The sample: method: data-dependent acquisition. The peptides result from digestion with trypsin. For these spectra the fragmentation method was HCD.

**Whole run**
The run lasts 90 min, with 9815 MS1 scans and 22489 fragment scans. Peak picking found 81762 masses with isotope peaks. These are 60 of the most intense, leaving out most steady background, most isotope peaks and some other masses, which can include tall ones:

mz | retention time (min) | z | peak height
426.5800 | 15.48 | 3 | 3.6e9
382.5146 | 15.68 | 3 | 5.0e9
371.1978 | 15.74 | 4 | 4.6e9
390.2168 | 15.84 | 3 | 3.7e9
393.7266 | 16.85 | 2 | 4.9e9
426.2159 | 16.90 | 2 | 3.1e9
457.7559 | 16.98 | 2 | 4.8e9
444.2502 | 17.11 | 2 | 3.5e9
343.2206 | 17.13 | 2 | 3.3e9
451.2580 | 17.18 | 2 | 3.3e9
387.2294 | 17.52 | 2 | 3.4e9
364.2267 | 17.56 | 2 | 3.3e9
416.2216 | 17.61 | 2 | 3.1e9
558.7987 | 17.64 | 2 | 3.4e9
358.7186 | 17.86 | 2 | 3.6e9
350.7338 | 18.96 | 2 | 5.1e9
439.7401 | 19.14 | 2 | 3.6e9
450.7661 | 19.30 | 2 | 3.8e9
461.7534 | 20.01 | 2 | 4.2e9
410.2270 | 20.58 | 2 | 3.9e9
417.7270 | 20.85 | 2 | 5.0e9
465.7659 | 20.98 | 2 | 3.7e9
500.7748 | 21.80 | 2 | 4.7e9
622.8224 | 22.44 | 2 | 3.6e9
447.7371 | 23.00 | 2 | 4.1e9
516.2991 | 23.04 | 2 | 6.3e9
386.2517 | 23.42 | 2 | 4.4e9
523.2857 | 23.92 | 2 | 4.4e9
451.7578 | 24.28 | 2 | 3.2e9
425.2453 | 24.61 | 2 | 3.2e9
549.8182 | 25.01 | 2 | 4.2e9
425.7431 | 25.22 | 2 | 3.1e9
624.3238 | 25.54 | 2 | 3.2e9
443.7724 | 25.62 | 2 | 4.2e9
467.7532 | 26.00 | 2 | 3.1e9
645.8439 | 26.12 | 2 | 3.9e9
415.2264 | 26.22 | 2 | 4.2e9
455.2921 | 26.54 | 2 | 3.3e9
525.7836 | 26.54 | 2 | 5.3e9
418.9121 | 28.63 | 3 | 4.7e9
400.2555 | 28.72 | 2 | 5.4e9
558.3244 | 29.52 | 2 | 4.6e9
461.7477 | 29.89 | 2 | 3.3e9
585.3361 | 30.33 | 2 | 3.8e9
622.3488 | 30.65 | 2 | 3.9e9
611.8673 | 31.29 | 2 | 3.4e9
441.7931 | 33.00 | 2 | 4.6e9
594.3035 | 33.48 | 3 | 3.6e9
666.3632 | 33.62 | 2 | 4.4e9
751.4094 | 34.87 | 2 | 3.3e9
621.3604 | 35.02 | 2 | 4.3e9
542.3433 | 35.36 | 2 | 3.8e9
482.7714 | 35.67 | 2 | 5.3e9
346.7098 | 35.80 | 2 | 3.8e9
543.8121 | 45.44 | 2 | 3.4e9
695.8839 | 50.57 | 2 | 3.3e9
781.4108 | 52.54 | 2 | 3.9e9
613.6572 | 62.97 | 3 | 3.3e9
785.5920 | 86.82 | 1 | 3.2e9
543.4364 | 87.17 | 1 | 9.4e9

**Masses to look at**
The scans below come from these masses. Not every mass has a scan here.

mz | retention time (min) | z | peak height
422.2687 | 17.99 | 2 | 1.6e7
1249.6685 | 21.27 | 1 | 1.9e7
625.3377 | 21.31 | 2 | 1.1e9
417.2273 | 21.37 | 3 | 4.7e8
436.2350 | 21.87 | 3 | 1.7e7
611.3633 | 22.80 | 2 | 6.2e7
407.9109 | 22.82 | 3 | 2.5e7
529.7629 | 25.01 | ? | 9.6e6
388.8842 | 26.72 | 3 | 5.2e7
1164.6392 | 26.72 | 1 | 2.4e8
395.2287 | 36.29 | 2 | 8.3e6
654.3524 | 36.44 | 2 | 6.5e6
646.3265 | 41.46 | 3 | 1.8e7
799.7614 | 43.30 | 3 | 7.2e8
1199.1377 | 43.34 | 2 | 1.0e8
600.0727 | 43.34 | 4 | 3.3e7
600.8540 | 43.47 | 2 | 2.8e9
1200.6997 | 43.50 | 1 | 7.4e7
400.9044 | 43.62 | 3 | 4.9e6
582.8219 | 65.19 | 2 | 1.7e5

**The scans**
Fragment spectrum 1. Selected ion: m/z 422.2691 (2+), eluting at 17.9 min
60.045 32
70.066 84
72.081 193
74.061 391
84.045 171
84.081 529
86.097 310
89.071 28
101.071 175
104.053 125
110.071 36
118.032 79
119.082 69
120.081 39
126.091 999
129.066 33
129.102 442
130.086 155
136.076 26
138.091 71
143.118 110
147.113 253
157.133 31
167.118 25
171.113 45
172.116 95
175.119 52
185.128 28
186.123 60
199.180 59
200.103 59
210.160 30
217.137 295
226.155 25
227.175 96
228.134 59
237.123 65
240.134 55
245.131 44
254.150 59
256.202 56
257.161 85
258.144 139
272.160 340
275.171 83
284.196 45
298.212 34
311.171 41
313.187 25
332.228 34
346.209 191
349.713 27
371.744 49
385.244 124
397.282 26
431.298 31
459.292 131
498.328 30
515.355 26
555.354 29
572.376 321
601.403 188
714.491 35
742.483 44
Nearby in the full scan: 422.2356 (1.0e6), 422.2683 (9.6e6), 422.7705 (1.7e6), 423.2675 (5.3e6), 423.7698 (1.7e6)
Best match: TK(ac)LLAQK - 90%
Peak identities: 74.061: a1, 84.045: imm(Q-NH3), 84.081: imm(K-NH3), 86.097: imm(L/I), 101.071: imm(Q), 126.091: imm(K(ac)-NH3), 129.102: y1-H2O, 130.086: y1-NH3, 143.118: imm(K(ac)), 147.113: y1, 254.150: b2-H2O, 257.161: y2-H2O, 258.144: y2-NH3, 272.160: b2, 275.171: y2, 298.212: int. LLA, 313.187: int. LAQ, 346.209: y3, 371.744: y6(2+), 385.244: b3, 397.282: int. K(ac)LL, 459.292: y4, 498.328: b4, 555.354: y5-NH3, 572.376: y5, 742.483: y6

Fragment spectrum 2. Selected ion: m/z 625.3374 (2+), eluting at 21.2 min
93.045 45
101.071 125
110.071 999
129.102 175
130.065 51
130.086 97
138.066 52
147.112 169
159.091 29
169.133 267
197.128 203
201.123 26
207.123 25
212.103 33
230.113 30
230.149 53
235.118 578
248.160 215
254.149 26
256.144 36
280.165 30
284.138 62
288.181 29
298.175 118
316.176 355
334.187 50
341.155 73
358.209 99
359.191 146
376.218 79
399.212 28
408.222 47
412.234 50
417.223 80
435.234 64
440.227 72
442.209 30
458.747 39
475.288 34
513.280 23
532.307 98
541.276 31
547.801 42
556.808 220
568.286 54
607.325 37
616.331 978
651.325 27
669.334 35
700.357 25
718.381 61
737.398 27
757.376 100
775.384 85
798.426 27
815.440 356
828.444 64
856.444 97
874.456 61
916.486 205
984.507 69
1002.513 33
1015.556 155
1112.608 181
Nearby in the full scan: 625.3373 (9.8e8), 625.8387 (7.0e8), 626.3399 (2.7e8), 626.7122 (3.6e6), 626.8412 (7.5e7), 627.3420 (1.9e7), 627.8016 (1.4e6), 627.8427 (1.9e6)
Best match: HPVTPWGVQTK - 99%
Peak identities: 101.071: imm(Q), 110.071: imm(H), 129.102: y1-H2O, 130.086: y1-NH3, 147.112: y1, 159.091: imm(W), 169.133: int. PV-CO, 197.128: int. PV, 201.123: int. VT, 207.123: a2, 212.103: int. QT-H2O, 230.113: int. QT, 230.149: y2-H2O, 235.118: b2, 248.160: y2, 256.144: int. PW-CO, 280.165: int. PVT-H2O, 284.138: int. PW, 298.175: int. PVT, 316.176: b3-H2O, 334.187: b3, 358.209: y3-H2O, 359.191: y3-NH3, 376.218: y3, 408.222: y7(2+), 417.223: b4-H2O, 435.234: b4, 440.227: int. PWGV, 442.209: int. TPWG, 458.747: y8(2+), 475.288: y4, 532.307: y5, 547.801: y10-H2O(2+), 556.808: y10(2+), 568.286: int. PWGVQ, 616.331: p-H2O(2+), 669.334: int. PWGVQT, 700.357: b6-H2O, 757.376: b7-H2O, 775.384: b7, 815.440: y7, 856.444: b8-H2O, 874.456: b8, 916.486: y8, 984.507: b9-H2O, 1002.513: b9, 1015.556: y9, 1112.608: y10

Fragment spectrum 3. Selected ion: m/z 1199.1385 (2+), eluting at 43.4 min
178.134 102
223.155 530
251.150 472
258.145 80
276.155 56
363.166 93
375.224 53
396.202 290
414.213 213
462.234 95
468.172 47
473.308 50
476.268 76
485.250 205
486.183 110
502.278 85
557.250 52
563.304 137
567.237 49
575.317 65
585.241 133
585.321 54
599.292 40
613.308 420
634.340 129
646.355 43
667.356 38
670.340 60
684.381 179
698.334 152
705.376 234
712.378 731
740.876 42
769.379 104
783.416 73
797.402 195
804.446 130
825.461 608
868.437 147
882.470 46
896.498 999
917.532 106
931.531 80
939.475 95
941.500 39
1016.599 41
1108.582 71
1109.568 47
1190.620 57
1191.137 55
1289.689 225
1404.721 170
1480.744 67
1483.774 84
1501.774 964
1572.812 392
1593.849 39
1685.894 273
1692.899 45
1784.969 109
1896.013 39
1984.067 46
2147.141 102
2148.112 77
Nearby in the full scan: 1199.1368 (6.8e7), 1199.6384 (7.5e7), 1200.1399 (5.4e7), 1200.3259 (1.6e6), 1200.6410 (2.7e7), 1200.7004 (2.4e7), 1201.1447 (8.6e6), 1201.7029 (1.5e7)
Best match: HIYAQVIAPN(deam)GSEVLVAASTVEK - 99%
Peak identities: 223.155: a2, 251.150: b2, 258.145: y2-H2O, 276.155: y2, 363.166: int. YAQ, 375.224: y3, 396.202: b3-H2O, 414.213: b3, 462.234: int. YAQV, 476.268: y4, 485.250: b4, 486.183: int. PN(deam)GSE, 563.304: y5, 613.308: b5, 634.340: y6, 684.381: a6, 705.376: y7, 712.378: b6, 740.876: b14(2+), 804.446: y8, 825.461: b7, 882.470: b17(2+), 896.498: b8, 917.532: y9, 1016.599: y10, 1108.582: b10, 1190.620: p-NH3(2+), 1289.689: y13, 1404.721: y14, 1480.744: b14, 1483.774: y15-H2O, 1501.774: y15, 1572.812: y16, 1685.894: y17, 1692.899: b16, 1784.969: y18, 1984.067: y20, 2147.141: y21

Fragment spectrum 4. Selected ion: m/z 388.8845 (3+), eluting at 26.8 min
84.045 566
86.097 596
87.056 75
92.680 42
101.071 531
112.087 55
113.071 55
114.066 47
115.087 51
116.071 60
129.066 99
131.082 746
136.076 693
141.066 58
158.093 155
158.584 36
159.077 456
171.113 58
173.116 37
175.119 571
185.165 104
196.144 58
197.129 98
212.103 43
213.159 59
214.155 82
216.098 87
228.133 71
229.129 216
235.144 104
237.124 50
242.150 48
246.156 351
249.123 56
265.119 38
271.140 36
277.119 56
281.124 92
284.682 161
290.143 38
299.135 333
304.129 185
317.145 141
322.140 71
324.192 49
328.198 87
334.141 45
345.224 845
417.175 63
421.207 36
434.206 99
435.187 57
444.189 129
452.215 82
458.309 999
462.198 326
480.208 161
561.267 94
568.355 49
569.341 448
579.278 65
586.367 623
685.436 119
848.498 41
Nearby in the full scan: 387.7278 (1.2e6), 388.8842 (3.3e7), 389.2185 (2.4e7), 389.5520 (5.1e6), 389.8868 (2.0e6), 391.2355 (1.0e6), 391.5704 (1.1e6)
Best match: SAGTYVQIVAR - 99%
Peak identities: 84.045: imm(Q-NH3), 86.097: imm(L/I), 101.071: imm(Q), 112.087: imm(R-NH3), 129.066: int. AG, 131.082: a2, 136.076: imm(Y), 141.066: b2-H2O, 158.093: y1-NH3, 159.077: b2, 171.113: int. VA, 173.116: y3(2+), 175.119: y1, 185.165: int. IV-CO, 213.159: int. IV, 214.155: int. QI-CO, 216.098: b3, 228.133: int. VQ, 229.129: y2-NH3, 237.124: int. TY-CO, 242.150: int. QI, 246.156: y2, 265.119: int. TY, 299.135: b4-H2O, 304.129: int. GTY-H2O, 317.145: b4, 322.140: int. GTY, 328.198: y3-NH3, 345.224: y3, 421.207: int. GTYV, 452.215: a5, 458.309: y4, 462.198: b5-H2O, 480.208: b5, 561.267: b6-H2O, 569.341: y5-NH3, 579.278: b6, 586.367: y5, 685.436: y6, 848.498: y7

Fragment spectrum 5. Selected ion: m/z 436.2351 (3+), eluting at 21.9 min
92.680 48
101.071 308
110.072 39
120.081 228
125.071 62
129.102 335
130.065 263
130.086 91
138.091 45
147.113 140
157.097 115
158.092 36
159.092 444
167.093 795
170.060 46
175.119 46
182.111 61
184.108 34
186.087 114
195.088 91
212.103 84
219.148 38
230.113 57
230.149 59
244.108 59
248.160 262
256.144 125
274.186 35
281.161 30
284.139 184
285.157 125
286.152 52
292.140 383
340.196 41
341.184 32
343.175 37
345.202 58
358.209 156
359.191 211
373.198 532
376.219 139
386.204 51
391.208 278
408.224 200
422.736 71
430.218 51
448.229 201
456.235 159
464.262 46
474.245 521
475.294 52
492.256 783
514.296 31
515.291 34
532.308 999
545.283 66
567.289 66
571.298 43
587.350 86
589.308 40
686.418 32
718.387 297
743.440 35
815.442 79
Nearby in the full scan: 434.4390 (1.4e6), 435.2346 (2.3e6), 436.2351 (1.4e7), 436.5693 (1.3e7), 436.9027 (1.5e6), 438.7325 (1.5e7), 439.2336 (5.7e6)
Best match: H(cam)PVTPWGVQTK - 45%; (cam)-HPVTPWGVQTK - 45%
Peak identities (first sequence): 101.071: imm(Q), 110.072: imm(H), 129.102: y1-H2O, 130.086: y1-NH3, 147.113: y1, 157.097: int. GV, 159.092: imm(W), 167.093: a1, 212.103: int. QT-H2O, 230.113: int. QT, 230.149: y2-H2O, 244.108: int. WG, 248.160: y2, 256.144: int. PW-CO, 284.139: int. PW, 285.157: int. GVQ, 286.152: b5-H2O(2+), 292.140: b2, 343.175: int. WGV, 358.209: y3-H2O, 359.191: y3-NH3, 373.198: b3-H2O, 376.219: y3, 386.204: int. GVQT, 391.208: b3, 408.224: y7(2+), 464.262: a4, 474.245: b4-H2O, 492.256: b4, 514.296: y5-H2O, 532.308: y5, 571.298: b5-H2O, 589.308: b5, 718.387: y6, 815.442: y7

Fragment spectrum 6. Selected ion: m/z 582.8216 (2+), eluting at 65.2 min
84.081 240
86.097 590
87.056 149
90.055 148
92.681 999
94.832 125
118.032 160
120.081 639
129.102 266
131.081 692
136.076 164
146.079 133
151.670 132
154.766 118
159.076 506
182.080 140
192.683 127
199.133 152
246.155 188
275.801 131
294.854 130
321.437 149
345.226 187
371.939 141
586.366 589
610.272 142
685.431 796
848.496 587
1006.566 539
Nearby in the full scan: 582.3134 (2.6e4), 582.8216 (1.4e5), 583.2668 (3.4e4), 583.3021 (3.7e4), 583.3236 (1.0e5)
The same neutral mass as scan 4, at another charge, but 38 min later. The peaks in common include that scan's b2, y2, y3, y5, y6 and y7.
Best match: SAGTYVQIVAR - 99%
Peak identities: 86.097: imm(L/I), 131.081: a2, 136.076: imm(Y), 159.076: b2, 246.155: y2, 345.226: y3, 586.366: y5, 685.431: y6, 848.496: y7, 1006.566: y9

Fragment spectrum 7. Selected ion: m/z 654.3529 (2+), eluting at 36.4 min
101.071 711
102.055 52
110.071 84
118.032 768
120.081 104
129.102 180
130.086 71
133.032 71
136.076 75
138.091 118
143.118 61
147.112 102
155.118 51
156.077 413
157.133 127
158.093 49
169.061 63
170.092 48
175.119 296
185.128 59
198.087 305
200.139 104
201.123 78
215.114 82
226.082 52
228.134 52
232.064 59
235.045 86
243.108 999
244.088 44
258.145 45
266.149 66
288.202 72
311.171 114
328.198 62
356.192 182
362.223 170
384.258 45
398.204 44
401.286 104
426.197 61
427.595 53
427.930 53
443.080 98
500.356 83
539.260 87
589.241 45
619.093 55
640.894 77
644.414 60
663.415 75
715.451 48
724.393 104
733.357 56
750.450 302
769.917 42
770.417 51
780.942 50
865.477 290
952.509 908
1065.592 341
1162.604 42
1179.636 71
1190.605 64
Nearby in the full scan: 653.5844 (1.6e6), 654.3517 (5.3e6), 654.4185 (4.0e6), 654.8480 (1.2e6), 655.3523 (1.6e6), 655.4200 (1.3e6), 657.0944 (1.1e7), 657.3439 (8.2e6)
Best match: (cam)-ANISDSYVLLR - 85%
Peak identities: 101.071: a1, 136.076: imm(Y), 158.093: y1-NH3, 175.119: y1, 200.139: int. NI-CO, 201.123: int. IS, 215.114: a2, 226.082: b2-NH3, 228.134: int. NI, 243.108: b2, 288.202: y2, 328.198: a3, 356.192: b3, 384.258: y3-NH3, 401.286: y3, 426.197: b4-NH3, 500.356: y4, 663.415: y5, 750.450: y6, 865.477: y7, 952.509: y8, 1065.592: y9, 1162.604: y10-NH3, 1179.636: y10

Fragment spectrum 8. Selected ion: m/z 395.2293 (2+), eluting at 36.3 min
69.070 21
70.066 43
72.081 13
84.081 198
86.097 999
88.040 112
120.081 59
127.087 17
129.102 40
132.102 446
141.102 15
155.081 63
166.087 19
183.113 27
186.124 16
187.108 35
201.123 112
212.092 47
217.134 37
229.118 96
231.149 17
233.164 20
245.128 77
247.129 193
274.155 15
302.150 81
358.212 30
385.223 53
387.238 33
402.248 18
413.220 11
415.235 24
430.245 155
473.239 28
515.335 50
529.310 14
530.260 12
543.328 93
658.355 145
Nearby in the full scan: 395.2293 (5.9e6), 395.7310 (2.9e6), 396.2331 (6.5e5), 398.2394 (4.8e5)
Best match: KGPFIDL - 90%
Peak identities: 70.066: imm(P), 84.081: imm(K-NH3), 86.097: imm(L/I), 88.040: imm(D), 120.081: imm(F), 127.087: int. GP-CO, 132.102: y1, 155.081: int. GP, 186.124: b2, 217.134: int. PF-CO, 229.118: y2-H2O, 245.128: int. PF, 247.129: y2, 302.150: int. GPF, 358.212: int. PFI, 402.248: a4, 413.220: b4-NH3, 415.235: int. GPFI, 430.245: b4, 473.239: int. PFID, 515.335: a5, 543.328: b5, 658.355: b6

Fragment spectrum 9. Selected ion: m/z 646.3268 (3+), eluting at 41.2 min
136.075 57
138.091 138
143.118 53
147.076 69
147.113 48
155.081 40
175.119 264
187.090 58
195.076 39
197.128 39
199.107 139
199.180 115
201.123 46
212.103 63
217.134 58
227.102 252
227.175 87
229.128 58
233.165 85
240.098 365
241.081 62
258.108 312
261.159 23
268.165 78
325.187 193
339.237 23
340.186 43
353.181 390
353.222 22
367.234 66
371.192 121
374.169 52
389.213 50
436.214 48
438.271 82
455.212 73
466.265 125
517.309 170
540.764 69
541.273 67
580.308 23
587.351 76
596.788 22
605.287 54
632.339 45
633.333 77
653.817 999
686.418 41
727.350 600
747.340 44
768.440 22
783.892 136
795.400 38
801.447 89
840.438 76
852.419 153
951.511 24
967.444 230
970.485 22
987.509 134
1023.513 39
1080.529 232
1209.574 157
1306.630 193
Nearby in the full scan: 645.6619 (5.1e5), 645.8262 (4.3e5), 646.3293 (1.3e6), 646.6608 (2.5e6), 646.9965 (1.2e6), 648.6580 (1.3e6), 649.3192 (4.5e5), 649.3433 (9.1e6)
Best match: EQIIFPEID(cam)YDKVDR - 45%; EQIIFPEIDYD(cam)KVDR - 20%
Peak identities (first sequence): 136.075: imm(Y), 175.119: y1, 199.107: int. PE-CO, 199.180: int. II-CO, 227.102: int. PE, 227.175: int. II, 233.165: int. IF-CO, 240.098: b2-H2O, 241.081: b2-NH3, 258.108: b2, 261.159: int. IF, 340.186: int. PEI, 353.181: b3-H2O, 371.192: b3, 374.169: int. FPE, 389.213: y3, 466.265: b4-H2O, 517.309: y4, 540.764: y8(2+), 605.287: y9(2+), 632.339: y5, 653.817: y10(2+), 727.350: y11(2+), 783.892: y12(2+), 795.400: y6, 840.438: y13(2+), 967.444: y7, 1080.529: y8, 1209.574: y9, 1306.630: y10

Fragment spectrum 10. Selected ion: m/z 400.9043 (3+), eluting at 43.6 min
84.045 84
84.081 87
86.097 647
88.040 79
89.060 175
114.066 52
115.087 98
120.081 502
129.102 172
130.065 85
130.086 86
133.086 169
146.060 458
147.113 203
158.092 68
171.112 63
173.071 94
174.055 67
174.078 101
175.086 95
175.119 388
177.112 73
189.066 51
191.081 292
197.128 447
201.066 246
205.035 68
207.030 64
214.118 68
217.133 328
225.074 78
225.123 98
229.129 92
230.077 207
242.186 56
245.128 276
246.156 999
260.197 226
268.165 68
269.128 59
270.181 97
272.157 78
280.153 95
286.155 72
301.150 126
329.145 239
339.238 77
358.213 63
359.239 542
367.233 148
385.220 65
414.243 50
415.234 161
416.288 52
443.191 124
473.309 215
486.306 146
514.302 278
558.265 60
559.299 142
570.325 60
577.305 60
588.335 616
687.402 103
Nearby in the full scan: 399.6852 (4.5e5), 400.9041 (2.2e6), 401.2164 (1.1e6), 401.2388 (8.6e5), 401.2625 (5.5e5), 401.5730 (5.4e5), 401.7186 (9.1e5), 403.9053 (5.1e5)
Best match: IGVPFVDGGVIK - 99%
Peak identities: 84.081: imm(K-NH3), 86.097: imm(L/I), 88.040: imm(D), 120.081: imm(F), 129.102: y1-H2O, 130.086: y1-NH3, 147.113: y1, 171.112: b2, 214.118: int. GGV, 230.077: int. DGG, 242.186: a3, 260.197: y2, 270.181: b3, 286.155: y6-NH3(2+), 329.145: int. VDGG, 339.238: a4, 367.233: b4, 416.288: y4, 473.309: y5, 486.306: a5, 514.302: b5, 570.325: y6-H2O, 588.335: y6, 687.402: y7

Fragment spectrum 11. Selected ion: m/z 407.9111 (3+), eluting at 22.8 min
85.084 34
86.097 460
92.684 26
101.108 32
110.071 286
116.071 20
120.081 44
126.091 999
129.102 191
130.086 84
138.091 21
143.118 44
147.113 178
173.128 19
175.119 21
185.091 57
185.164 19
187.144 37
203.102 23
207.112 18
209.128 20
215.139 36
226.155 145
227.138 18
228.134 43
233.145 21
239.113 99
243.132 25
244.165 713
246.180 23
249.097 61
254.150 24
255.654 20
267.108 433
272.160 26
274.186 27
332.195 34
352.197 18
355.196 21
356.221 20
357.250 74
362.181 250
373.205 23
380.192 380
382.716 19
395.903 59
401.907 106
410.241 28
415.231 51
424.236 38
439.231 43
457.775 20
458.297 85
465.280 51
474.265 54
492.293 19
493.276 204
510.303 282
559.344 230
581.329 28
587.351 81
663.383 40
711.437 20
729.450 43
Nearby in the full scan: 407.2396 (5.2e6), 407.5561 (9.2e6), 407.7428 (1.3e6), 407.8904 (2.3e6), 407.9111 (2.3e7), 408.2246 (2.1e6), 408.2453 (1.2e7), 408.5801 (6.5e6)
Best match: HEIIK(ac)TTLPK - 90%
Peak identities: 86.097: imm(L/I), 101.108: imm(K), 110.071: imm(H), 126.091: imm(K(ac)-NH3), 129.102: y1-H2O, 130.086: y1-NH3, 143.118: imm(K(ac)), 147.113: y1, 185.091: int. TT-H2O, 187.144: int. TL-CO, 203.102: int. TT, 215.139: int. TL, 226.155: y2-H2O, 227.138: y2-NH3, 239.113: a2, 243.132: int. EI, 244.165: y2, 249.097: b2-H2O, 254.150: int. K(ac)T-H2O, 267.108: b2, 272.160: int. K(ac)T, 332.195: b5(2+), 352.197: a3, 355.196: int. K(ac)TT-H2O, 356.221: y6-H2O(2+), 357.250: y3, 362.181: b3-H2O, 373.205: int. K(ac)TT, 380.192: b3, 382.716: b6(2+), 401.907: p-H2O(3+), 424.236: b7-H2O(2+), 458.297: y4, 465.280: a4, 493.276: b4, 559.344: y5, 663.383: b5, 711.437: y6-H2O, 729.450: y6

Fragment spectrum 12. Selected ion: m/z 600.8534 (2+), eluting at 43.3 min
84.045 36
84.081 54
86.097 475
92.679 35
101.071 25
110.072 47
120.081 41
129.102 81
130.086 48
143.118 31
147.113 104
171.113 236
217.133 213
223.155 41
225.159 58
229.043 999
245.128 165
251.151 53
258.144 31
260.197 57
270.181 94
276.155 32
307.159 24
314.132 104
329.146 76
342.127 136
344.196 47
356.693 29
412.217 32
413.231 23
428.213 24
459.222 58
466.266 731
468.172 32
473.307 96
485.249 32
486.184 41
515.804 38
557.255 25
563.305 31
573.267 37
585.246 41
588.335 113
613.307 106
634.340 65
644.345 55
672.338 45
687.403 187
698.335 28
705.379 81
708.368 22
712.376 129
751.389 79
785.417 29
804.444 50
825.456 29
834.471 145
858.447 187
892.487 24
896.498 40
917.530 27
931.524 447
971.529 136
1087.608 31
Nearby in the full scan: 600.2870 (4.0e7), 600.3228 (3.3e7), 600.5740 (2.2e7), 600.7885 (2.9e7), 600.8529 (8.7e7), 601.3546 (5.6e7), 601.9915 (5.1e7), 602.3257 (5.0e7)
The same neutral mass as scan 10, in a different charge state and at about the same time. The peaks in common include scan 10's b2, b3, y1, y2, y5, y6 and y7.
Best match: IGVPFVDGGVIK - 99%
Peak identities: 84.081: imm(K-NH3), 86.097: imm(L/I), 120.081: imm(F), 129.102: y1-H2O, 130.086: y1-NH3, 143.118: a2, 147.113: y1, 171.113: b2, 217.133: int. PF-CO, 245.128: int. PF, 260.197: y2, 270.181: b3, 329.146: int. VDGG, 344.196: int. VPF, 459.222: int. PFVD, 466.266: y9(2+), 473.307: y5, 515.804: y10(2+), 573.267: int. PFVDGG, 588.335: y6, 687.403: y7, 785.417: b8, 834.471: y8, 931.524: y9, 1087.608: y11

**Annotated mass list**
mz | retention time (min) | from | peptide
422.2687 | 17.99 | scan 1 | TK(ac)LLAQK
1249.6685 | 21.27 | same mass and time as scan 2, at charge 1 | HPVTPWGVQTK
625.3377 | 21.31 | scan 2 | HPVTPWGVQTK
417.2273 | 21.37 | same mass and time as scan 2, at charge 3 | HPVTPWGVQTK
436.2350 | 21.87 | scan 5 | H(cam)PVTPWGVQTK (site uncertain)
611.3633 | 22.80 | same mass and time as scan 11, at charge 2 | HEIIK(ac)TTLPK
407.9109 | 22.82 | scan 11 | HEIIK(ac)TTLPK
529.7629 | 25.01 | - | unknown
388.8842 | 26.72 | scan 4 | SAGTYVQIVAR
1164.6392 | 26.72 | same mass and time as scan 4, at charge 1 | SAGTYVQIVAR
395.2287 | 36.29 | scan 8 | KGPFIDL
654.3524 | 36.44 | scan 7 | (cam)-ANISDSYVLLR
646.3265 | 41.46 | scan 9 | EQIIFPEID(cam)YDKVDR (only a guess)
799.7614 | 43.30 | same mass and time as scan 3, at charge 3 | HIYAQVIAPN(deam)GSEVLVAASTVEK
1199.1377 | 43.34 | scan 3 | HIYAQVIAPN(deam)GSEVLVAASTVEK
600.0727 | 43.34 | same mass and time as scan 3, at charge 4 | HIYAQVIAPN(deam)GSEVLVAASTVEK
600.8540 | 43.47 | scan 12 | IGVPFVDGGVIK
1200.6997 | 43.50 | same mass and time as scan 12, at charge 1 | IGVPFVDGGVIK
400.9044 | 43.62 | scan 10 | IGVPFVDGGVIK
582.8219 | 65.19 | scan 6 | SAGTYVQIVAR